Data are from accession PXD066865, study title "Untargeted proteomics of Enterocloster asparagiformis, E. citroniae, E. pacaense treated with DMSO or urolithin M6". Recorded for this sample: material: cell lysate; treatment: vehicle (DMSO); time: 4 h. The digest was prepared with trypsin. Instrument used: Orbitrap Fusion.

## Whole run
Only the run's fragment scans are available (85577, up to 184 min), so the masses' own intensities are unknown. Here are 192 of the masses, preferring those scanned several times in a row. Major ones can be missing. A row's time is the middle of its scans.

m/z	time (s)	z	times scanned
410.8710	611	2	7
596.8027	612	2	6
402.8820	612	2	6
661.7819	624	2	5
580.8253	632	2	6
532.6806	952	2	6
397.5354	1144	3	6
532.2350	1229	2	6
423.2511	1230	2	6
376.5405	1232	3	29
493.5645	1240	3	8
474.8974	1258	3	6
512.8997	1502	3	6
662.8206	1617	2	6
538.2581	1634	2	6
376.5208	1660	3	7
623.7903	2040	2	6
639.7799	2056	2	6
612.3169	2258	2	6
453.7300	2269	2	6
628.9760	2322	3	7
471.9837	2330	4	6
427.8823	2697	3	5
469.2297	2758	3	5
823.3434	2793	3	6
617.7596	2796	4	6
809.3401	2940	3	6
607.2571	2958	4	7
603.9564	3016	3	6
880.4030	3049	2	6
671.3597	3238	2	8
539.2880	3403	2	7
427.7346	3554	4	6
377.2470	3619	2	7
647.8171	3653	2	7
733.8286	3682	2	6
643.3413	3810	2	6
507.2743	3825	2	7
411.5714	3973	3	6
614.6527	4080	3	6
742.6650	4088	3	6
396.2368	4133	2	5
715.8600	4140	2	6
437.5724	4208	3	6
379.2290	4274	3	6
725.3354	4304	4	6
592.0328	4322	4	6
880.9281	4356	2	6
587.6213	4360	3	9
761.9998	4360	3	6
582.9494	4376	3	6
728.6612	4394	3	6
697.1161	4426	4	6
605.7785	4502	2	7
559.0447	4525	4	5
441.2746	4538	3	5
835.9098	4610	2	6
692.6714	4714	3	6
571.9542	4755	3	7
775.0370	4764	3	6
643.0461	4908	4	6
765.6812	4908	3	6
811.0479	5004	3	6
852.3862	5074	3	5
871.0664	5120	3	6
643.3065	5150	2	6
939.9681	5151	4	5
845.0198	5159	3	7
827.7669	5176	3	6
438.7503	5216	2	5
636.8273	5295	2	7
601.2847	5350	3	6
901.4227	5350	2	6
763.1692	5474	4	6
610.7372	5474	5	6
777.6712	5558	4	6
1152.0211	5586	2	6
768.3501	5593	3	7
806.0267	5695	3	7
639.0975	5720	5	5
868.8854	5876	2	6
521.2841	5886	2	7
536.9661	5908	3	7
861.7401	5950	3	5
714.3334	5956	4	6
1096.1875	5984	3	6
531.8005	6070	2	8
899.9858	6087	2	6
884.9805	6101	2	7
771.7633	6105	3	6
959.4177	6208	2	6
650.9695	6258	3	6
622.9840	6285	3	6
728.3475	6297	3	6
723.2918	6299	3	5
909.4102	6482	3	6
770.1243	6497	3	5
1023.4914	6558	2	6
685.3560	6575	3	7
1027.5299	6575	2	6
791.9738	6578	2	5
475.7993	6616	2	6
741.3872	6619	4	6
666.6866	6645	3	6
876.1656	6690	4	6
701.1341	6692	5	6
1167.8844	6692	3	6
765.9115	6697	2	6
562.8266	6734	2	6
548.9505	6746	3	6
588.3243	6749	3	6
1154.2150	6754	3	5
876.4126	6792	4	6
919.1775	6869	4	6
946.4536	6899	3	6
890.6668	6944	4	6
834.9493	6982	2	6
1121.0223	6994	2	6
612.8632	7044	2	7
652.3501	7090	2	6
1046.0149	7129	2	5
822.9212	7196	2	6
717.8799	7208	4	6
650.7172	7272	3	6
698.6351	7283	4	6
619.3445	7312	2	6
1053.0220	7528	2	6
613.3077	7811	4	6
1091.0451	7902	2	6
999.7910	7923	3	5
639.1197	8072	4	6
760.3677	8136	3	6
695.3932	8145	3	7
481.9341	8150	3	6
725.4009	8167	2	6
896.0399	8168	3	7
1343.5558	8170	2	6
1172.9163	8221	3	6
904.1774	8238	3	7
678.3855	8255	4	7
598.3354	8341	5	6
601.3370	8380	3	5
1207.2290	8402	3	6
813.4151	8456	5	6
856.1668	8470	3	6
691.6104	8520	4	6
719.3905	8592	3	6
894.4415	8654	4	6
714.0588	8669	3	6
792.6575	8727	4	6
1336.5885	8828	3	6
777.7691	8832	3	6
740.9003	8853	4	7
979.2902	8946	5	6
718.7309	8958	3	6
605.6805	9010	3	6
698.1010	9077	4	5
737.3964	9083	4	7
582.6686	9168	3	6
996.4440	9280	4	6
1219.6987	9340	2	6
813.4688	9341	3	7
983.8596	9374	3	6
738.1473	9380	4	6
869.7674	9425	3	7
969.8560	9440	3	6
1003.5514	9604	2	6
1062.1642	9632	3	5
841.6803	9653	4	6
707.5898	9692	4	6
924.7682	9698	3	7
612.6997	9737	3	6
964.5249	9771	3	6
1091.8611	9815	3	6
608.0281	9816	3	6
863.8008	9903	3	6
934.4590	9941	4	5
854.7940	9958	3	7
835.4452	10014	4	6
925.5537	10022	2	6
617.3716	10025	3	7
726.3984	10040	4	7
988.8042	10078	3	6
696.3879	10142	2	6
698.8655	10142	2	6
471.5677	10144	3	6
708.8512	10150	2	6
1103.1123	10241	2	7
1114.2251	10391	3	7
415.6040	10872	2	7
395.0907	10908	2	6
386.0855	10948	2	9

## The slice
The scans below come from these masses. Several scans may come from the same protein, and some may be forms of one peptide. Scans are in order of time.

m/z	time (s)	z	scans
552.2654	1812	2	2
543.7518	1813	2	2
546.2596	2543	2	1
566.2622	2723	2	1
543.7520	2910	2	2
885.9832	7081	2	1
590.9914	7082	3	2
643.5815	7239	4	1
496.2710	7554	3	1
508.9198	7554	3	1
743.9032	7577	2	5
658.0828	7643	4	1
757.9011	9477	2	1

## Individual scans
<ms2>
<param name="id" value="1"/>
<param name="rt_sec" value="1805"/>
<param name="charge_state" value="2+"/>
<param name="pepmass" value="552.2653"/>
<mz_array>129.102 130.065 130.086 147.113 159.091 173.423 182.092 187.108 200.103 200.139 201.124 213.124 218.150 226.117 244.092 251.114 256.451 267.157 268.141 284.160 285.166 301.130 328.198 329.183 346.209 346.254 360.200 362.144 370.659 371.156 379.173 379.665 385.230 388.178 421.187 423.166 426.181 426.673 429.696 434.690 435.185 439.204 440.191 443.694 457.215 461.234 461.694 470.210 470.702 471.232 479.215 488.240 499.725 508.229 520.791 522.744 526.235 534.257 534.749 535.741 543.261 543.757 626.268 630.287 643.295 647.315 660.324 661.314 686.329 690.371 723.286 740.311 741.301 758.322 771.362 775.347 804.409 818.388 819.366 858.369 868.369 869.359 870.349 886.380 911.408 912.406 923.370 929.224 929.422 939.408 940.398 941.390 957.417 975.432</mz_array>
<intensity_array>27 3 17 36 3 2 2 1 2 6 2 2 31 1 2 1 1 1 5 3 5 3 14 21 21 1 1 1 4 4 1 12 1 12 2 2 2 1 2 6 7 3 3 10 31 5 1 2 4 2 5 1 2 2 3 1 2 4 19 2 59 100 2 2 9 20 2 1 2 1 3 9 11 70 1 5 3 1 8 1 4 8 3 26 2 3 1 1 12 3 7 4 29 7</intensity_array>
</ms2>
Annotation: {"y1": 147.113, "y2": 218.150, "y3": 346.209, "y4": 461.234, "y5": 647.315, "y7": 819.366, "y8(2+)": 488.240, "b2": 285.166, "b4": 457.215, "b5": 643.295, "b6": 758.322, "b6(2+)": 379.665, "b7": 886.380, "b7(2+)": 443.694, "b8": 957.417, "b8(2+)": 479.215, "y1-18": 129.102, "y1-17": 130.086, "y2-18": 200.139, "y2-17": 201.124, "y3-18": 328.198, "y3-17": 329.183, "y5-17": 630.287, "b2-18": 267.157, "b2-17": 268.141, "b4-18": 439.204, "b4-17": 440.191, "b5-17": 626.268, "b6-18": 740.311, "b6-17": 741.301, "b6-18(2+)": 370.659, "b7-18": 868.369, "b7-17": 869.359, "b7-18(2+)": 434.690, "b7-17(2+)": 435.185, "b8-18": 939.408, "b8-17": 940.398, "b8-18(2+)": 470.210, "b8-17(2+)": 470.702, "a8": 929.422, "precursor-18(2+)": 543.261, "precursor-17(2+)": 543.757, "internal QA": 200.103, "internal DQ": 244.092, "immonium W": 159.091}
Likeliest peptide: QRGDWDQAK
Estimated probability: 0.99
Could also be: nothing close
Protein: D-galactose/methyl-galactoside binding periplasmic protein MglB (ABID13_000051, A0A3E2VFC3, Enterocloster citroniae)

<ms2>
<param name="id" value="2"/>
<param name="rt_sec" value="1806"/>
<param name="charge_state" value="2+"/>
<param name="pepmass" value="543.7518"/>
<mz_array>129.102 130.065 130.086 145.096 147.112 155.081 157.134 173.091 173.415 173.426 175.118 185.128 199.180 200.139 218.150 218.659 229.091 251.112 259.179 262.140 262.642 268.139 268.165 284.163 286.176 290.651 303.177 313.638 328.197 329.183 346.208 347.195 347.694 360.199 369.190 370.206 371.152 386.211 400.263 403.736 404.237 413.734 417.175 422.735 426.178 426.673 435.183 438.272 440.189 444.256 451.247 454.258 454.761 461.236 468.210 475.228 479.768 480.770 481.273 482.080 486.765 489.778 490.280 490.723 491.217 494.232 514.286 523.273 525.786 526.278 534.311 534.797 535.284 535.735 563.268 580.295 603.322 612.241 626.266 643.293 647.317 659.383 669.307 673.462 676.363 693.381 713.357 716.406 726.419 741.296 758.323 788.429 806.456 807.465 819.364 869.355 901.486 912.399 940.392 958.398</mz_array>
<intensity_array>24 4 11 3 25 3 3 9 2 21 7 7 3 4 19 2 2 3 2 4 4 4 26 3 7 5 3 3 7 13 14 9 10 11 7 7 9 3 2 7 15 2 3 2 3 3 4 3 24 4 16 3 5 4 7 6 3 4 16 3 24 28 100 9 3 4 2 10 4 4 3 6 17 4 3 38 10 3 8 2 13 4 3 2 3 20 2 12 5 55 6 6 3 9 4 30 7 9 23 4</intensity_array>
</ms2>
Against scan 1, the neutral mass is about 17.03 Da lighter. Recurring here: that scan's y1, y2, y3, y4, y5 and y7. Shifted by that mass, divided by the ion's charge: scan 1's b2 to 268.139, b4 to 440.189, b5 to 626.266, b6 to 741.296, b6(2+) to 371.152.
Annotation: {"y1": 147.112, "y2": 218.150, "y3": 346.208, "y4": 461.236, "y5": 647.317, "y7": 819.364, "b2": 268.139, "b4": 440.189, "b5": 626.266, "b5(2+)": 313.638, "b6": 741.296, "b6(2+)": 371.152, "b7": 869.355, "b7(2+)": 435.183, "b8": 940.392, "y1-18": 129.102, "y1-17": 130.086, "y2-18": 200.139, "y3-18": 328.197, "y3-17": 329.183, "b2-17": 251.112, "b7-18(2+)": 426.178, "a8": 912.399}
Likeliest peptide: (pyro)-QRGDWDQAK
Estimated probability: 0.99
Could also be: nothing close
Protein: D-galactose/methyl-galactoside binding periplasmic protein MglB (ABID13_000051, A0A3E2VFC3, Enterocloster citroniae)

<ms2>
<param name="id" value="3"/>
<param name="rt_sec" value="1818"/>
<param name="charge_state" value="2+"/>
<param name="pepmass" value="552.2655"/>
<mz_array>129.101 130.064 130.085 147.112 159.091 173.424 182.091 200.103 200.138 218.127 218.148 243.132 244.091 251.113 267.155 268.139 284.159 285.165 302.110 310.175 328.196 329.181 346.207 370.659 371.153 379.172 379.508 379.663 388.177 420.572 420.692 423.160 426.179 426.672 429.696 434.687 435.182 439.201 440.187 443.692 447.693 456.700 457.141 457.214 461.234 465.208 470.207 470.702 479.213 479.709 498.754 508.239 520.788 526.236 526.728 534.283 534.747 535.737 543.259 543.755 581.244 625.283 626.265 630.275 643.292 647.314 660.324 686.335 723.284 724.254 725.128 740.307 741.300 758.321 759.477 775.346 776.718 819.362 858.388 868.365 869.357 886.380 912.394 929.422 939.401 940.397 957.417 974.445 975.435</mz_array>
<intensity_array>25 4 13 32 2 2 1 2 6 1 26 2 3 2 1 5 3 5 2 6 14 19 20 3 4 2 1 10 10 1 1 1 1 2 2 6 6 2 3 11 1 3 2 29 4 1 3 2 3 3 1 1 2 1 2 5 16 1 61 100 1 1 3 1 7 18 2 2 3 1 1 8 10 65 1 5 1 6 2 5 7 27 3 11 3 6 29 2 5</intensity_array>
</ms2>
Same precursor as scan 1 and at about the same time. The peaks in common include that scan's b8, b8(2+), y1, y2, y3, y4, y5 and y7.
Annotation: {"y1": 147.112, "y2": 218.148, "y3": 346.207, "y4": 461.234, "y5": 647.314, "y7": 819.362, "b2": 285.165, "b4": 457.214, "b5": 643.292, "b6": 758.321, "b6(2+)": 379.663, "b7": 886.380, "b7(2+)": 443.692, "b8": 957.417, "b8(2+)": 479.213, "y1-18": 129.101, "y1-17": 130.085, "y2-18": 200.138, "y3-18": 328.196, "y3-17": 329.181, "b2-18": 267.155, "b2-17": 268.139, "b4-18": 439.201, "b4-17": 440.187, "b5-18": 625.283, "b5-17": 626.265, "b6-18": 740.307, "b6-17": 741.300, "b6-18(2+)": 370.659, "b6-17(2+)": 371.153, "b7-18": 868.365, "b7-17": 869.357, "b7-18(2+)": 434.687, "b7-17(2+)": 435.182, "b8-18": 939.401, "b8-17": 940.397, "b8-18(2+)": 470.207, "b8-17(2+)": 470.702, "a7": 858.388, "a8": 929.422, "precursor-18(2+)": 543.259, "precursor-17(2+)": 543.755, "internal QA": 200.103, "internal DQ": 244.091, "internal DW": 302.110, "immonium W": 159.091}
Likeliest peptide: QRGDWDQAK
Estimated probability: 0.99
Could also be: nothing close
Protein: D-galactose/methyl-galactoside binding periplasmic protein MglB (ABID13_000051, A0A3E2VFC3, Enterocloster citroniae)

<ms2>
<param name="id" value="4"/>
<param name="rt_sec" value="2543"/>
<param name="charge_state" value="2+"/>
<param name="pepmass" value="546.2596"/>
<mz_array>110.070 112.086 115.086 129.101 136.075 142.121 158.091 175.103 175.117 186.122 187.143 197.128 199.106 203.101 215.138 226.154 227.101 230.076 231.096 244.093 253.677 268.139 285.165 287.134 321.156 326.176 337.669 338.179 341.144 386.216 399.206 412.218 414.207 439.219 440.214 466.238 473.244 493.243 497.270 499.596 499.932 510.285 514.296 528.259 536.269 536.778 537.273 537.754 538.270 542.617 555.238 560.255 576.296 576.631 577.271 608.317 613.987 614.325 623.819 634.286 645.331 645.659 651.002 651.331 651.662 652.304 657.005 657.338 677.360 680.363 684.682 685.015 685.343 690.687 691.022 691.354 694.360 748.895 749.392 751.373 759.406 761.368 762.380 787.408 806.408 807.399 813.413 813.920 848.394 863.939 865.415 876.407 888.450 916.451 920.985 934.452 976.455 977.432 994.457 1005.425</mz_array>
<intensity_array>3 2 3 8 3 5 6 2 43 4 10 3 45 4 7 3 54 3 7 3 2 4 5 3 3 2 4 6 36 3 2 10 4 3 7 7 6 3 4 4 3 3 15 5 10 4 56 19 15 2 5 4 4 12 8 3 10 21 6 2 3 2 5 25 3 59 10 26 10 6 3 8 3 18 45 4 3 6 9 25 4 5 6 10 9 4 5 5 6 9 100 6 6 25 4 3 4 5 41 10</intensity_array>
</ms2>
Annotation: {"y1": 175.117, "y2": 338.179, "y3": 466.238, "y4": 537.273, "y5": 652.304, "y6": 751.373, "y7": 865.415, "y8": 994.457, "b2": 227.101, "b3": 341.144, "b4": 440.214, "b5": 555.238, "y1-17": 158.091, "y2-17": 321.156, "y5-18": 634.286, "y7-17": 848.394, "y8-18": 976.455, "y8-17": 977.432, "a2": 199.106, "a4": 412.218, "precursor-17(2+)": 537.754, "internal EN": 244.093, "immonium R-17": 112.086, "immonium Y": 136.075}
Likeliest peptide: PENVDAQYR
Estimated probability: 0.99
Could also be: nothing close
Protein: D-galactose/methyl-galactoside binding periplasmic protein MglB (ABID13_000051, A0A3E2VFC3, Enterocloster citroniae)

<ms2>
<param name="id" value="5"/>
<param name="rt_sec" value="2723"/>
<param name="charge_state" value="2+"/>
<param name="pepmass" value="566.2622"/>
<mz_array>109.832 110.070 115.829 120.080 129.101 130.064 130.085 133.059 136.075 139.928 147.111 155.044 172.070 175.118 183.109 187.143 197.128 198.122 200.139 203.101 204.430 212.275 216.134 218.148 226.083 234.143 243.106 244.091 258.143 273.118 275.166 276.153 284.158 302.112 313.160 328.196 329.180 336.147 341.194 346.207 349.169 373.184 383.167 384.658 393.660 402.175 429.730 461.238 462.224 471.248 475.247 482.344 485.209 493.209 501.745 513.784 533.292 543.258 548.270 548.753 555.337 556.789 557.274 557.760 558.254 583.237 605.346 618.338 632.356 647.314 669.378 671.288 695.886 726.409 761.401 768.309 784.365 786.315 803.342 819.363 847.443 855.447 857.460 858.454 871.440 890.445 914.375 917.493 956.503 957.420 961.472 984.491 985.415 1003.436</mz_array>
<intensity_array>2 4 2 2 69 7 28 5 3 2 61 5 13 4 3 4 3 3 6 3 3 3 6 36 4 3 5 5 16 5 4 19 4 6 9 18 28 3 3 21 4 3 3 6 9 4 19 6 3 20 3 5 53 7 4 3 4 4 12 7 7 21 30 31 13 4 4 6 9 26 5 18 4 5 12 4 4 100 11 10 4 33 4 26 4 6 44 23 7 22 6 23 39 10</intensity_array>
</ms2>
Against scan 3, the neutral mass is about 27.99 Da heavier. Shared peaks include that scan's y1, y2, y3, y4, y5 and y7. Moved by the same mass, divided by the ion's charge: that scan's b2 to 313.160, b4 to 485.209, b5 to 671.288, b6 to 786.315, b6(2+) to 393.660.
Annotation: {"y1": 147.111, "y2": 218.148, "y3": 346.207, "y4": 461.238, "y5": 647.314, "y7": 819.363, "b2": 313.160, "b4": 485.209, "b4(2+)": 243.106, "b5": 671.288, "b5(2+)": 336.147, "b6": 786.315, "b6(2+)": 393.660, "b7": 914.375, "b8": 985.415, "b8(2+)": 493.209, "y1-18": 129.101, "y1-17": 130.085, "y2-18": 200.139, "y3-18": 328.196, "y3-17": 329.180, "b6-18": 768.309, "b6-18(2+)": 384.658, "a8": 957.420, "internal DQ": 244.091, "internal DW": 302.112}
Likeliest peptide: (fo)-QRGDWDQAK
Estimated probability: 0.90
Could also be: nothing close
Protein: D-galactose/methyl-galactoside binding periplasmic protein MglB (ABID13_000051, A0A3E2VFC3, Enterocloster citroniae)

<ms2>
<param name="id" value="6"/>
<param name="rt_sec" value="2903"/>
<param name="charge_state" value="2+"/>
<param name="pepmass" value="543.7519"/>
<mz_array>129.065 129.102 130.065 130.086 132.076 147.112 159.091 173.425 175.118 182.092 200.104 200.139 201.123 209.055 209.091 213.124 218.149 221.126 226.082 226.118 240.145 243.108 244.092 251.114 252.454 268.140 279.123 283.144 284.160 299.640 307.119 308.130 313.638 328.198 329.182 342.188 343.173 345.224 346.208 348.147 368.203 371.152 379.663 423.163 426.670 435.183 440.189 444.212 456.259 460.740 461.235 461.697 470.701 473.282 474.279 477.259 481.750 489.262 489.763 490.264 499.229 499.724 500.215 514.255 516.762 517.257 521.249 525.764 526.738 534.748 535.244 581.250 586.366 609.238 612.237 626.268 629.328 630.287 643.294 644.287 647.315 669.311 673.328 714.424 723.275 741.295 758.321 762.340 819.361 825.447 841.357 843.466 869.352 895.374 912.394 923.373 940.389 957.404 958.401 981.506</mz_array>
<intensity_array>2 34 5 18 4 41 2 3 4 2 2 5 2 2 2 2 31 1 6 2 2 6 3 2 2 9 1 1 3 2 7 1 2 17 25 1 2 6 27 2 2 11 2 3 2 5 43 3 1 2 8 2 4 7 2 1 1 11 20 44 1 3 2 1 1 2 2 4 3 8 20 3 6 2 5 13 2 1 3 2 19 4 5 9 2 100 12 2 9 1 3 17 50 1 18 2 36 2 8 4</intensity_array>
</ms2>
Same precursor as scan 2, but 18 min later. The peaks in common include scan 2's b7(2+), b8, y1, y2, y3, y4, y5 and y7.
Annotation: {"y1": 147.112, "y2": 218.149, "y3": 346.208, "y4": 461.235, "y5": 647.315, "y6": 762.340, "y7": 819.361, "b2": 268.140, "b4": 440.189, "b5": 626.268, "b5(2+)": 313.638, "b6": 741.295, "b6(2+)": 371.152, "b7": 869.352, "b7(2+)": 435.183, "b8": 940.389, "b8(2+)": 470.701, "y1-18": 129.102, "y1-17": 130.086, "y2-18": 200.139, "y2-17": 201.123, "y3-18": 328.198, "y3-17": 329.182, "y4-17": 444.212, "y5-17": 630.287, "b2-17": 251.114, "b4-17": 423.163, "b5-17": 609.238, "b7-17(2+)": 426.670, "b8-18(2+)": 461.697, "a2": 240.145, "a7": 841.357, "a8": 912.394, "precursor-18(2+)": 534.748, "precursor-17(2+)": 535.244, "internal QA": 200.104, "internal DQ": 244.092, "immonium W": 159.091}
Likeliest peptide: (pyro)-QRGDWDQAK
Estimated probability: 0.99
Could also be: nothing close
Protein: D-galactose/methyl-galactoside binding periplasmic protein MglB (ABID13_000051, A0A3E2VFC3, Enterocloster citroniae)

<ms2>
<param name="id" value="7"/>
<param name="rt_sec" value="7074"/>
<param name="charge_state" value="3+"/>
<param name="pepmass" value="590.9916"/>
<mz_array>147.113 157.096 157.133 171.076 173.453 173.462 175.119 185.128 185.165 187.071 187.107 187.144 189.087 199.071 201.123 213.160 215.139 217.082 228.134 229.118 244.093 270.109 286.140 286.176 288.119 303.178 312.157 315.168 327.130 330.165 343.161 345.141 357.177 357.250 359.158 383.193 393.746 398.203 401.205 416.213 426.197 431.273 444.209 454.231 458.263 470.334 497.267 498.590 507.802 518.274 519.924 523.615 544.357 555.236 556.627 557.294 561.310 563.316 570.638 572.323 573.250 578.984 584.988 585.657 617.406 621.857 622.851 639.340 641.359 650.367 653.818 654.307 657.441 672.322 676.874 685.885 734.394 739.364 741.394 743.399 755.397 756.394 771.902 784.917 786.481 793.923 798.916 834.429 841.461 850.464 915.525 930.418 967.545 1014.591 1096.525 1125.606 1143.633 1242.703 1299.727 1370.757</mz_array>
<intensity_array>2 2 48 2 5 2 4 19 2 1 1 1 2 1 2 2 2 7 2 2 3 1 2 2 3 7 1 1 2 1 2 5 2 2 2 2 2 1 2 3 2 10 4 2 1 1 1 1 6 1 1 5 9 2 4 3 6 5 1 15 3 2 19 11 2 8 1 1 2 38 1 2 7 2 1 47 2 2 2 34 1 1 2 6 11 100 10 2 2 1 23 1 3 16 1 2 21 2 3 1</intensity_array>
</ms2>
Annotation: {"y1": 175.119, "y2": 303.178, "y3": 431.273, "y4": 544.357, "y5": 657.441, "y6": 786.481, "y6(2+)": 393.746, "y7": 915.525, "y7(2+)": 458.263, "y8": 1014.591, "y8(2+)": 507.802, "y9": 1143.633, "y9(2+)": 572.323, "y10": 1242.703, "y10(2+)": 621.857, "y11": 1299.727, "y11(2+)": 650.367, "y12": 1370.757, "y12(2+)": 685.885, "y13(2+)": 743.399, "y14(2+)": 793.923, "y15(2+)": 850.464, "b2": 185.128, "b3": 286.176, "b4": 401.205, "y9-18(2+)": 563.316, "y11-18(2+)": 641.359, "y12-18(2+)": 676.874, "y13-18(2+)": 734.394, "y14-18(2+)": 784.917, "y15-18(2+)": 841.461, "b4-18": 383.193, "b5-18": 454.231, "b8-18": 739.364, "b11-18": 1096.525, "a2": 157.133, "precursor-18(3+)": 584.988, "internal GV": 157.096, "internal DA": 187.071, "internal LT-28": 187.144, "internal TD-28": 189.087, "internal TD-18": 199.071, "internal VE-28": 201.123, "internal LT": 215.139, "internal TD": 217.082, "internal AGV": 228.134, "internal VE": 229.118, "internal DAG": 244.093, "internal TDA-18": 270.109, "internal GVE": 286.140, "internal TDA": 288.119, "internal LTD-18": 312.157, "internal LTD": 330.165, "internal DAGV": 343.161, "internal TDAG": 345.141, "internal AGVE": 357.177}
Likeliest peptide: ALTDAGVEVEELLKQR
Estimated probability: 0.99
Could also be: nothing close
Protein: D-galactose/methyl-galactoside binding periplasmic protein MglB (ABID13_000051, A0A3E2VFC3, Enterocloster citroniae)

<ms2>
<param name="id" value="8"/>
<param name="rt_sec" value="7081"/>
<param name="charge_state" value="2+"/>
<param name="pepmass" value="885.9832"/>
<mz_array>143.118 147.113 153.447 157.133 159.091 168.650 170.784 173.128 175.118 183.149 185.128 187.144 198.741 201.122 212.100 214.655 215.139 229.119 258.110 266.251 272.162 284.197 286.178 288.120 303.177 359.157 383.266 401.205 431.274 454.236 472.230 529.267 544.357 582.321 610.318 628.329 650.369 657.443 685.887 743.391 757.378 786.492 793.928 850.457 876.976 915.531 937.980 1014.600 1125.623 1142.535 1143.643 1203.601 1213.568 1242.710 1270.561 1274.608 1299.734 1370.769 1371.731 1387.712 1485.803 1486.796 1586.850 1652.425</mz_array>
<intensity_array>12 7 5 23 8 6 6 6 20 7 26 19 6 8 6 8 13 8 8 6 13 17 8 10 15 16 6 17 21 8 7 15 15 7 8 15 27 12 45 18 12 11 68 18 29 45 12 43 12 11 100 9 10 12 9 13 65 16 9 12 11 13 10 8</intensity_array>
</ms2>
Same neutral mass as scan 7, in a different charge state and at about the same time. The peaks in common include that scan's y10, y11, y11(2+), y12, y12(2+), y13(2+), y14(2+) and y15(2+).
Annotation: {"y1": 175.118, "y2": 303.177, "y3": 431.274, "y4": 544.357, "y5": 657.443, "y6": 786.492, "y7": 915.531, "y8": 1014.600, "y9": 1143.643, "y10": 1242.710, "y11": 1299.734, "y11(2+)": 650.369, "y12": 1370.769, "y12(2+)": 685.887, "y13": 1485.803, "y13(2+)": 743.391, "y14": 1586.850, "y14(2+)": 793.928, "y15(2+)": 850.457, "b2": 185.128, "b3": 286.178, "b4": 401.205, "b6": 529.267, "b7": 628.329, "b8": 757.378, "y9-18": 1125.623, "b5-18": 454.236, "b7-18": 610.318, "a2": 157.133, "precursor-18(2+)": 876.976, "internal LT-28": 187.144, "internal VE-28": 201.122, "internal LT": 215.139, "internal VE": 229.119, "internal TDA": 288.120, "y13+i": 1486.796}
Likeliest peptide: ALTDAGVEVEELLKQR
Estimated probability: 0.99
Could also be: nothing close
Protein: D-galactose/methyl-galactoside binding periplasmic protein MglB (ABID13_000051, A0A3E2VFC3, Enterocloster citroniae)

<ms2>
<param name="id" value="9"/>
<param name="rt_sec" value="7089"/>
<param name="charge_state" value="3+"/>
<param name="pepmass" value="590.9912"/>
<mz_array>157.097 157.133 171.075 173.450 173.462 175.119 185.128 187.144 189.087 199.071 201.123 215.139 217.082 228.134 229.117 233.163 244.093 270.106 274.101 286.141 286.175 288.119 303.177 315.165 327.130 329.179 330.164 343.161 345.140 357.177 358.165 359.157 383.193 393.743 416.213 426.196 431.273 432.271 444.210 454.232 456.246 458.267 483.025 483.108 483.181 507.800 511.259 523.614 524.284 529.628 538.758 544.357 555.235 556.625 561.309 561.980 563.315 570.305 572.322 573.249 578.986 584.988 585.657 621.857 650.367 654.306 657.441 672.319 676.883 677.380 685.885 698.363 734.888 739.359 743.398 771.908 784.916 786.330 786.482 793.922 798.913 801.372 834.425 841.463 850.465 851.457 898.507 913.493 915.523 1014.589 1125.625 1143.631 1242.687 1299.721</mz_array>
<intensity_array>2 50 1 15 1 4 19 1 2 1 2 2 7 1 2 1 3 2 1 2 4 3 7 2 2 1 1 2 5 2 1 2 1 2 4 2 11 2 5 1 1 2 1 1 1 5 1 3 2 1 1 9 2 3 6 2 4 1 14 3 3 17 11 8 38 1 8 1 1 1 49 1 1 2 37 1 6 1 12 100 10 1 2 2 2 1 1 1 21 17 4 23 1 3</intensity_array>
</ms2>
Same neutral mass as scan 8, at another charge and at about the same time. The peaks in common include scan 8's y8, y9, y11, y11(2+), y12(2+), y13(2+), y14(2+) and y15(2+).
Annotation: {"y1": 175.119, "y2": 303.177, "y3": 431.273, "y4": 544.357, "y5": 657.441, "y6": 786.482, "y6(2+)": 393.743, "y7": 915.523, "y7(2+)": 458.267, "y8": 1014.589, "y8(2+)": 507.800, "y9": 1143.631, "y9(2+)": 572.322, "y10(2+)": 621.857, "y11": 1299.721, "y11(2+)": 650.367, "y12(2+)": 685.885, "y13(2+)": 743.398, "y14(2+)": 793.922, "y15(2+)": 850.465, "b2": 185.128, "b3": 286.175, "y7-17": 898.507, "y9-18": 1125.625, "y9-18(2+)": 563.315, "y12-18(2+)": 676.883, "y14-18(2+)": 784.916, "y15-18(2+)": 841.463, "b4-18": 383.193, "b5-18": 454.232, "b8-18": 739.359, "a2": 157.133, "precursor-18(3+)": 584.988, "internal GV": 157.097, "internal LT-28": 187.144, "internal TD-28": 189.087, "internal TD-18": 199.071, "internal VE-28": 201.123, "internal LT": 215.139, "internal TD": 217.082, "internal AGV": 228.134, "internal VE": 229.117, "internal DAG": 244.093, "internal TDA-18": 270.106, "internal GVE": 286.141, "internal TDA": 288.119, "internal LTD": 330.164, "internal DAGV": 343.161, "internal TDAG": 345.140, "internal AGVE": 357.177, "y12-18(2+)+i": 677.380}
Likeliest peptide: ALTDAGVEVEELLKQR
Estimated probability: 0.99
Could also be: nothing close
Protein: D-galactose/methyl-galactoside binding periplasmic protein MglB (ABID13_000051, A0A3E2VFC3, Enterocloster citroniae)

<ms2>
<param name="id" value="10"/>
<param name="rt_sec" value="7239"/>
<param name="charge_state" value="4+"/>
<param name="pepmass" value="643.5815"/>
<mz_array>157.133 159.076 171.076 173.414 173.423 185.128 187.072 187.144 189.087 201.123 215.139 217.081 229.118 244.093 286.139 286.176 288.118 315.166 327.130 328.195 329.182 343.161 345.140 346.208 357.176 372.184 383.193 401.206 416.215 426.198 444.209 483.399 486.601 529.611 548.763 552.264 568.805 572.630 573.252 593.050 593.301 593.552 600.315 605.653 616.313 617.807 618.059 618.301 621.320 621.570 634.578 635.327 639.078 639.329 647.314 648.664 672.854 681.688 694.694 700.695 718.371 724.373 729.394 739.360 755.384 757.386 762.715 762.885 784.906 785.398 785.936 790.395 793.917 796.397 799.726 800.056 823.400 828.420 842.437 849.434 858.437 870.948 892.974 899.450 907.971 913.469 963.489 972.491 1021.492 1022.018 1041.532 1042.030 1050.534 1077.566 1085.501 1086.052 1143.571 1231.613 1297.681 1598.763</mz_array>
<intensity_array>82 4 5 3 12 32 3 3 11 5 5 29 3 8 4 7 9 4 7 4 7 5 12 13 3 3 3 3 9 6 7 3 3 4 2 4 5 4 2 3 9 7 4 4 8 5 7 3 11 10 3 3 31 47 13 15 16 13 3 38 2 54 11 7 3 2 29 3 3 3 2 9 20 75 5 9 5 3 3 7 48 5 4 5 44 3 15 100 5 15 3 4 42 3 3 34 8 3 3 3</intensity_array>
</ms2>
Relative to scan 7, the neutral mass is about 800.34 Da heavier. Recurring here: that scan's b2, b3 and b4. Moved by the same mass, divided by the ion's charge: scan 7's y3 to 1231.613 (y10 here), y6(2+) to 793.917 (y13(2+) here), y7(2+) to 858.437 (y14(2+) here), y8(2+) to 907.971 (y15(2+) here), y9(2+) to 972.491 (y16(2+) here).
Annotation: {"y3": 346.208, "y5": 647.314, "y9(2+)": 552.264, "y10": 1231.613, "y10(2+)": 616.313, "y11(2+)": 672.854, "y12(2+)": 729.394, "y12(3+)": 486.601, "y13(2+)": 793.917, "y13(3+)": 529.611, "y14(2+)": 858.437, "y14(3+)": 572.630, "y15(2+)": 907.971, "y15(3+)": 605.653, "y16(2+)": 972.491, "y16(3+)": 648.664, "y17(2+)": 1022.018, "y17(3+)": 681.688, "y18(2+)": 1050.534, "y18(3+)": 700.695, "y19(2+)": 1086.052, "y19(3+)": 724.373, "y20(2+)": 1143.571, "y20(3+)": 762.715, "y21(3+)": 796.397, "b2": 185.128, "b3": 286.176, "b4": 401.206, "b21(3+)": 785.398, "y2-17": 201.123, "y3-18": 328.195, "y3-17": 329.182, "y4-17": 444.209, "y9-18": 1085.501, "y13-18(2+)": 784.906, "y14-18(2+)": 849.434, "y15-17(2+)": 899.450, "y16-18(2+)": 963.489, "y18-18(2+)": 1041.532, "y18-17(2+)": 1042.030, "b4-18": 383.193, "b8-18": 739.360, "a2": 157.133, "precursor-18(4+)": 639.078, "precursor-17(4+)": 639.329, "internal DA-28": 159.076, "internal DA": 187.072, "internal LT-28": 187.144, "internal TD-28": 189.087, "internal LT": 215.139, "internal TD": 217.081, "internal VE": 229.118, "internal DQ": 244.093, "internal GVE": 286.139, "internal TDA": 288.118, "internal DAGV": 343.161, "internal TDAG": 345.140, "internal AGVE": 357.176}
Likeliest peptide: ALTDAGVEVEELLKQRGDWDQAK
Estimated probability: 0.99
Could also be: nothing close
Protein: D-galactose/methyl-galactoside binding periplasmic protein MglB (ABID13_000051, A0A3E2VFC3, Enterocloster citroniae)

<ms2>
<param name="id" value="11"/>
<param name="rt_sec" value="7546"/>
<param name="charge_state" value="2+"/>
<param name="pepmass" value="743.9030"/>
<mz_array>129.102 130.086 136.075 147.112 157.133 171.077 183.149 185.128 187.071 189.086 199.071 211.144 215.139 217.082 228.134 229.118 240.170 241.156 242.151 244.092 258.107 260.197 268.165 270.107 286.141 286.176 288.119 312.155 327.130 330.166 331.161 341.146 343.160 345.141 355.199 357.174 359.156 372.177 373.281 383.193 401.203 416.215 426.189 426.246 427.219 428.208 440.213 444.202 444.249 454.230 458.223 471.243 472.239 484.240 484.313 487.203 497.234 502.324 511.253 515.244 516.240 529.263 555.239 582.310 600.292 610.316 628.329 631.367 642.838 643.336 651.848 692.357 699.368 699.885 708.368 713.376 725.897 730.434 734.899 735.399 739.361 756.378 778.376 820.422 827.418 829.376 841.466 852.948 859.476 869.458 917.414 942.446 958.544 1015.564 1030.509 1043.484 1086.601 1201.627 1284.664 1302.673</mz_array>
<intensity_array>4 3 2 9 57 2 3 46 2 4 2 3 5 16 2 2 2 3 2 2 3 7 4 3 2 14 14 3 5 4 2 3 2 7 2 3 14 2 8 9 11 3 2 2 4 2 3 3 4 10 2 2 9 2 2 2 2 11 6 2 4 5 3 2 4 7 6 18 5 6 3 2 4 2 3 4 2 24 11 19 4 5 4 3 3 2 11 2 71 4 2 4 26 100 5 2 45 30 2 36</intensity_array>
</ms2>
Relative to scan 9, this peptide measures about 284.16 Da lighter. Shared peaks include that scan's b2 and b3. Moved by the same mass: scan 9's y3 to 147.112 (y1 here), y4 to 260.197 (y2 here), y5 to 373.281 (y3 here), y6 to 502.324 (y4 here), y7 to 631.367 (y5 here).
Annotation: {"y1": 147.112, "y2": 260.197, "y3": 373.281, "y4": 502.324, "y5": 631.367, "y6": 730.434, "y7": 859.476, "y8": 958.544, "y9": 1015.564, "y10": 1086.601, "y11": 1201.627, "y12": 1302.673, "y12(2+)": 651.848, "b2": 185.128, "b3": 286.176, "b4": 401.203, "b5": 472.239, "b6": 529.263, "b7": 628.329, "y1-18": 129.102, "y1-17": 130.086, "y4-18": 484.313, "y7-18": 841.466, "y12-18": 1284.664, "y12-18(2+)": 642.838, "b3-18": 268.165, "b4-18": 383.193, "b5-18": 454.230, "b6-18": 511.253, "b7-18": 610.316, "b8-18": 739.361, "a2": 157.133, "precursor-18(2+)": 734.899, "internal DA": 187.071, "internal TD-28": 189.086, "internal TD-18": 199.071, "internal LT": 215.139, "internal TD": 217.082, "internal AGV": 228.134, "internal VE": 229.118, "internal DAG": 244.092, "internal TDA-18": 270.107, "internal GVE": 286.141, "internal TDA": 288.119, "internal LTD-18": 312.155, "internal LTD": 330.166, "internal DAGV": 343.160, "internal TDAG": 345.141, "internal AGVE": 357.174, "internal EEL": 372.177, "internal VEEL": 471.243, "internal EVEE": 487.203, "y12-18(2+)+i": 643.336, "precursor-18(2+)+i": 735.399}
Likeliest peptide: ALTDAGVEVEELLK
Estimated probability: 0.99
Could also be: nothing close
Protein: D-galactose/methyl-galactoside binding periplasmic protein MglB (ABID13_000051, A0A3E2VFC3, Enterocloster citroniae)

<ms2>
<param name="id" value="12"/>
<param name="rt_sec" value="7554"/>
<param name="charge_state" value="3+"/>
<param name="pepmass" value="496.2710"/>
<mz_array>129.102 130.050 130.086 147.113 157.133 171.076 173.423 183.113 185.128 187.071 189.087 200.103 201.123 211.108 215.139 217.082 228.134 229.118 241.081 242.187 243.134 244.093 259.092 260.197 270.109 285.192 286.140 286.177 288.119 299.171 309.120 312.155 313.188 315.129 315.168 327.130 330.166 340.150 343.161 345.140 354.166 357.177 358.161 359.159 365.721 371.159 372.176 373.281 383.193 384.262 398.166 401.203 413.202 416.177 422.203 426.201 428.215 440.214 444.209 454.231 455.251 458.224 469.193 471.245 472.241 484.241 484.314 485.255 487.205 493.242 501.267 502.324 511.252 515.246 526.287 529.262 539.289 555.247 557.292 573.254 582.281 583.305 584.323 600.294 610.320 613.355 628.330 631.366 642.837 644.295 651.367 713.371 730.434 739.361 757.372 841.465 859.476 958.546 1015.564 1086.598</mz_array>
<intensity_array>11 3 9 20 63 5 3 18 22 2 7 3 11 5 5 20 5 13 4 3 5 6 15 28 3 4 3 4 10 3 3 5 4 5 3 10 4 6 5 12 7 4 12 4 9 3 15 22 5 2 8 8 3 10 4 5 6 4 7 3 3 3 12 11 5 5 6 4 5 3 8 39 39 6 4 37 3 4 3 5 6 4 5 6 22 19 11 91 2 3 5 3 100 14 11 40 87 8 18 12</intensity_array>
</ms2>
Same neutral mass as scan 11, in a different charge state and at about the same time. Recurring here: scan 11's y3, y4, y5, y6, y7, y8, y9 and y10.
Annotation: {"y1": 147.113, "y2": 260.197, "y3": 373.281, "y4": 502.324, "y5": 631.366, "y6": 730.434, "y6(2+)": 365.721, "y7": 859.476, "y8": 958.546, "y9": 1015.564, "y10": 1086.598, "b2": 185.128, "b3": 286.177, "b4": 401.203, "b5": 472.241, "b6": 529.262, "b7": 628.330, "b8": 757.372, "y1-18": 129.102, "y1-17": 130.086, "y2-18": 242.187, "y4-18": 484.314, "y5-18": 613.355, "y7-18": 841.465, "y12-18(2+)": 642.837, "b4-18": 383.193, "b5-18": 454.231, "b6-18": 511.252, "b7-18": 610.320, "b8-18": 739.361, "a2": 157.133, "a6": 501.267, "internal DA": 187.071, "internal TD-28": 189.087, "internal VE-28": 201.123, "internal VE-18": 211.108, "internal LT": 215.139, "internal TD": 217.082, "internal AGV": 228.134, "internal VE": 229.118, "internal EE-18": 241.081, "internal EL": 243.134, "internal DAG": 244.093, "internal EE": 259.092, "internal TDA-18": 270.109, "internal GVE": 286.140, "internal TDA": 288.119, "internal LTD-18": 312.155, "internal LTD": 330.166, "internal EVE-18": 340.150, "internal DAGV": 343.161, "internal TDAG": 345.140, "internal EEL-18": 354.166, "internal AGVE": 357.177, "internal EVE": 358.161, "internal EEL": 372.176, "internal VEEL": 471.245, "internal EVEE": 487.205}
Likeliest peptide: ALTDAGVEVEELLK
Estimated probability: 0.99
Could also be: nothing close
Protein: D-galactose/methyl-galactoside binding periplasmic protein MglB (ABID13_000051, A0A3E2VFC3, Enterocloster citroniae)

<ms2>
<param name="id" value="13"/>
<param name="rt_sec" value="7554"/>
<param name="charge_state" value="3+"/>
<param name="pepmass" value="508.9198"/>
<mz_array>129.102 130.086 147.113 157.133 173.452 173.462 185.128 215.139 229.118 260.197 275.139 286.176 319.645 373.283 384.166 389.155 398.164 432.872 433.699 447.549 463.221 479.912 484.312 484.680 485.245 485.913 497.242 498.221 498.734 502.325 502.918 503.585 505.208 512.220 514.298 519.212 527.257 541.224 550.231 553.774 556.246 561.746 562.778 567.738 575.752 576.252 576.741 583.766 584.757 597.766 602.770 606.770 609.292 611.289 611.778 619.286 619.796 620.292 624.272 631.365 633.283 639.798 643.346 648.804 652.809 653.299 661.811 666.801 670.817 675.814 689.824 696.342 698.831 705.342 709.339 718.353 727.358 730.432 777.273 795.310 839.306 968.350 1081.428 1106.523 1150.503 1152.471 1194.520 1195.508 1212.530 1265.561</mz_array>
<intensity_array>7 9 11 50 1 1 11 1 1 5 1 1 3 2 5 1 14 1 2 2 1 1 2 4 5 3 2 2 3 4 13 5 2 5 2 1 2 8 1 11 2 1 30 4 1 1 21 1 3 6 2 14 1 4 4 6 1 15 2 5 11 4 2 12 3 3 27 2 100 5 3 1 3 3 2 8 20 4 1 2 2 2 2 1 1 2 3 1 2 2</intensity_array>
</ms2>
Relative to scan 11, this peptide measures about 37.95 Da heavier. The peaks in common include scan 11's b2, b3, y1, y2, y3, y4, y5 and y6. Shifted by that mass, divided by the ion's charge: that scan's y12(2+) to 670.817.
Annotation: {"y1": 147.113, "y2": 260.197, "y3": 373.283, "y4": 502.325, "y5": 631.365, "y6": 730.432, "y9(2+)": 527.257, "y10(2+)": 562.778, "y11(2+)": 620.292, "y12(2+)": 670.817, "y12(3+)": 447.549, "y13(2+)": 727.358, "y13(3+)": 485.245, "b2": 185.128, "b3": 286.176, "b8": 795.310, "b11": 1152.471, "b12": 1265.561, "y1-18": 129.102, "y1-17": 130.086, "y4-18": 484.312, "y10-18(2+)": 553.774, "y11-18(2+)": 611.289, "y11-17(2+)": 611.778, "y12-18(2+)": 661.811, "y13-18(2+)": 718.353, "a2": 157.133, "precursor-18(3+)": 502.918, "internal LT": 215.139, "internal VE": 229.118}
Likeliest peptide: ALTDAGVEVEELLK with a calcium ion in place of two protons (+37.947 Da); the site is not settled
Estimated probability: 0.90
Could also be: nothing close
Protein: D-galactose/methyl-galactoside binding periplasmic protein MglB (ABID13_000051, A0A3E2VFC3, Enterocloster citroniae)

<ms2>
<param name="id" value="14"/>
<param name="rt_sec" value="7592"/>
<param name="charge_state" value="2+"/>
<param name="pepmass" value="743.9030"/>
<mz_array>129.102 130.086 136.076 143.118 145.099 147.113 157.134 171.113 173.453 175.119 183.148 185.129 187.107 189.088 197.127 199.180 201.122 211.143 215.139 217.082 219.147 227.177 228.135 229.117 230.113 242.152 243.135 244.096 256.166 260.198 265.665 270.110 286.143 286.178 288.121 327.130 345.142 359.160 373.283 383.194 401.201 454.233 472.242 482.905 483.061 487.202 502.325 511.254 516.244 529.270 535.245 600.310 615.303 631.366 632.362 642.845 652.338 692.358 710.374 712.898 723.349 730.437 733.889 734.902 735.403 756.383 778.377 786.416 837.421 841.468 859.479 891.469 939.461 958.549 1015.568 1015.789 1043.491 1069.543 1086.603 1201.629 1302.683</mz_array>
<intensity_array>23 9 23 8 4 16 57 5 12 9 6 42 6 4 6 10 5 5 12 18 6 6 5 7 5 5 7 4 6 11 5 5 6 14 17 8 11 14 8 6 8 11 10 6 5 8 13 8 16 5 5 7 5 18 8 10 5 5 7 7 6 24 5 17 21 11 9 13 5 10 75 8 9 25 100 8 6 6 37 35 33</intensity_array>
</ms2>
The same precursor as scan 11. Shared peaks include scan 11's y5, y6, y7, y8, y9, y10, y11 and y12.
Annotation: {"y1": 147.113, "y2": 260.198, "y3": 373.283, "y4": 502.325, "y5": 631.366, "y6": 730.437, "y7": 859.479, "y8": 958.549, "y9": 1015.568, "y10": 1086.603, "y11": 1201.629, "y12": 1302.683, "b2": 185.129, "b3": 286.178, "b4": 401.201, "b5": 472.242, "y1-18": 129.102, "y1-17": 130.086, "y7-18": 841.468, "y12-18(2+)": 642.845, "b4-18": 383.194, "b5-18": 454.233, "b6-18": 511.254, "a2": 157.134, "precursor-18(2+)": 734.902, "internal TD-28": 189.088, "internal LT-18": 197.127, "internal LL-28": 199.180, "internal VE-28": 201.122, "internal LT": 215.139, "internal TD": 217.082, "internal LL": 227.177, "internal AGV": 228.135, "internal VE": 229.117, "internal EL": 243.135, "internal TDA-18": 270.110, "internal TDA": 288.121, "internal TDAG": 345.142, "internal EVEE": 487.202, "precursor-18(2+)+i": 735.403}
Likeliest peptide: ALTDAGVEVEELLK
Estimated probability: 0.99
Could also be: nothing close
Protein: D-galactose/methyl-galactoside binding periplasmic protein MglB (ABID13_000051, A0A3E2VFC3, Enterocloster citroniae)

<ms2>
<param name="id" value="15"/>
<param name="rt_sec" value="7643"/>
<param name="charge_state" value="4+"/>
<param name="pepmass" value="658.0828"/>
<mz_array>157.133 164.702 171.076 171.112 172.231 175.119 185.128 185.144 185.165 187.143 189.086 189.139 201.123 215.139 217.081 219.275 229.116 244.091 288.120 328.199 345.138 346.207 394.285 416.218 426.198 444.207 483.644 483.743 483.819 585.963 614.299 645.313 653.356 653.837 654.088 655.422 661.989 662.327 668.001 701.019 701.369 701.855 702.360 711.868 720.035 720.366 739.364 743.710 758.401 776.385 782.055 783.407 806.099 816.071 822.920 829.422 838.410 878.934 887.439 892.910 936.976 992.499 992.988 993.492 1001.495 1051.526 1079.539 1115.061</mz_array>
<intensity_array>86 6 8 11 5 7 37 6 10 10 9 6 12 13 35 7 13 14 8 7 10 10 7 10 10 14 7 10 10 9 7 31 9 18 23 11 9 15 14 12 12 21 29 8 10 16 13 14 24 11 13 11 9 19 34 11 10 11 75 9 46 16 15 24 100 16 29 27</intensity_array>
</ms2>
Against scan 10, this peptide measures about 58.01 Da heavier. Shared peaks include scan 10's b2 and y3. Shifted by that mass, divided by the ion's charge: that scan's y10(2+) to 645.313, y11(2+) to 701.855, y12(2+) to 758.401, y13(2+) to 822.920, y14(2+) to 887.439.
Annotation: {"y3": 346.207, "y10(2+)": 645.313, "y11(2+)": 701.855, "y12(2+)": 758.401, "y13(2+)": 822.920, "y14(2+)": 887.439, "y15(2+)": 936.976, "y16(2+)": 1001.495, "y16(3+)": 668.001, "y17(3+)": 701.019, "y18(2+)": 1079.539, "y18(3+)": 720.035, "y19(2+)": 1115.061, "y19(3+)": 743.710, "y20(3+)": 782.055, "b2": 185.128, "y2-17": 201.123, "y3-18": 328.199, "y4-17": 444.207, "y14-17(2+)": 878.934, "y16-18(2+)": 992.499, "y16-17(2+)": 992.988, "b8-18": 739.364, "a2": 157.133, "internal LT-28": 187.143, "internal TD-28": 189.086, "internal LT": 215.139, "internal TD": 217.081, "internal VE": 229.116, "internal DQ": 244.091, "internal TDA": 288.120, "internal TDAG": 345.138, "y11(2+)+i": 702.360, "y18(3+)+i": 720.366, "y16-17(2+)+i": 993.492}
Likeliest peptide: ALTDAGVEVEELLK(cm)QRGDWDQAK
Estimated probability: 0.65
Could also be: anything else [0.35]
Protein: D-galactose/methyl-galactoside binding periplasmic protein MglB (ABID13_000051, A0A3E2VFC3, Enterocloster citroniae), if the peptide is right

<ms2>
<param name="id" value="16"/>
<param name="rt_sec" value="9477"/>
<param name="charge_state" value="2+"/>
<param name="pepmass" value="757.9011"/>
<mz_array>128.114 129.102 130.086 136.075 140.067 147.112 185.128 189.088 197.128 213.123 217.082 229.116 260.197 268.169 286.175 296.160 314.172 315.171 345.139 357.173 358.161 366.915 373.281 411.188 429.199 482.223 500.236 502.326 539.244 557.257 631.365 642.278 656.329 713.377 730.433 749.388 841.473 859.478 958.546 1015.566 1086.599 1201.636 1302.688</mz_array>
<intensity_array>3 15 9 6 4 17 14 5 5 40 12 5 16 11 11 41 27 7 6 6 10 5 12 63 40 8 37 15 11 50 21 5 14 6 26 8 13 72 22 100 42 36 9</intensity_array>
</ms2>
Against scan 11, the neutral mass is about 28.00 Da heavier. Recurring here: scan 11's y5, y6, y7, y8, y9, y10, y11 and y12. Shifted by that mass: that scan's b2 to 213.123, b3 to 314.172, b4 to 429.199, b5 to 500.236, b6 to 557.257.
Annotation: {"y1": 147.112, "y2": 260.197, "y3": 373.281, "y4": 502.326, "y5": 631.365, "y6": 730.433, "y7": 859.478, "y8": 958.546, "y9": 1015.566, "y10": 1086.599, "y11": 1201.636, "y12": 1302.688, "b2": 213.123, "b3": 314.172, "b4": 429.199, "b5": 500.236, "b6": 557.257, "b7": 656.329, "y1-18": 129.102, "y1-17": 130.086, "y7-18": 841.473, "b3-18": 296.160, "b4-18": 411.188, "b5-18": 482.223, "b6-18": 539.244, "a2": 185.128, "a3": 286.175, "precursor-17(2+)": 749.388, "internal TD-28": 189.088, "internal TD": 217.082, "internal VE": 229.116, "internal TDAG": 345.139, "internal EVE": 358.161}
Likeliest peptide: (fo)-ALTDAGVEVEELLK
Estimated probability: 0.90
Could also be: nothing close
Protein: D-galactose/methyl-galactoside binding periplasmic protein MglB (ABID13_000051, A0A3E2VFC3, Enterocloster citroniae)

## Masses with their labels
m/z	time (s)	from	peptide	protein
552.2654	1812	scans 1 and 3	QRGDWDQAK	D-galactose/methyl-galactoside binding periplasmic protein MglB (A0A3E2VFC3)
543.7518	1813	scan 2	(pyro)-QRGDWDQAK	D-galactose/methyl-galactoside binding periplasmic protein MglB (A0A3E2VFC3)
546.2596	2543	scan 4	PENVDAQYR	D-galactose/methyl-galactoside binding periplasmic protein MglB (A0A3E2VFC3)
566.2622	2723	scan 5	(fo)-QRGDWDQAK	D-galactose/methyl-galactoside binding periplasmic protein MglB (A0A3E2VFC3)
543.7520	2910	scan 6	(pyro)-QRGDWDQAK	D-galactose/methyl-galactoside binding periplasmic protein MglB (A0A3E2VFC3)
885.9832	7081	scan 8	ALTDAGVEVEELLKQR	D-galactose/methyl-galactoside binding periplasmic protein MglB (A0A3E2VFC3)
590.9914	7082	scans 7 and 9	ALTDAGVEVEELLKQR	D-galactose/methyl-galactoside binding periplasmic protein MglB (A0A3E2VFC3)
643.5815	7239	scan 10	ALTDAGVEVEELLKQRGDWDQAK	D-galactose/methyl-galactoside binding periplasmic protein MglB (A0A3E2VFC3)
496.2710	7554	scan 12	ALTDAGVEVEELLK	D-galactose/methyl-galactoside binding periplasmic protein MglB (A0A3E2VFC3)
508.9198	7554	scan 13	ALTDAGVEVEELLK and a calcium ion in place of two protons (+37.947 Da), position not fixed by the fragments	D-galactose/methyl-galactoside binding periplasmic protein MglB (A0A3E2VFC3)
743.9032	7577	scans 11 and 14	ALTDAGVEVEELLK	D-galactose/methyl-galactoside binding periplasmic protein MglB (A0A3E2VFC3)
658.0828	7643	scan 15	ALTDAGVEVEELLK(cm)QRGDWDQAK (uncertain)	D-galactose/methyl-galactoside binding periplasmic protein MglB (A0A3E2VFC3), if the peptide is right
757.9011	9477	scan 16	(fo)-ALTDAGVEVEELLK	D-galactose/methyl-galactoside binding periplasmic protein MglB (A0A3E2VFC3)

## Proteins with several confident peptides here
- Scans 1, 2, 3, 4, 5, 6, 7, 8, 9, 10, 11, 12, 13, 14 and 16: 5 peptides of D-galactose/methyl-galactoside binding periplasmic protein MglB (ABID13_000051, A0A3E2VFC3, Enterocloster citroniae). These scans cover residues 221-229 and 236-258 of its 375 residues. Scan 15 may belong here too.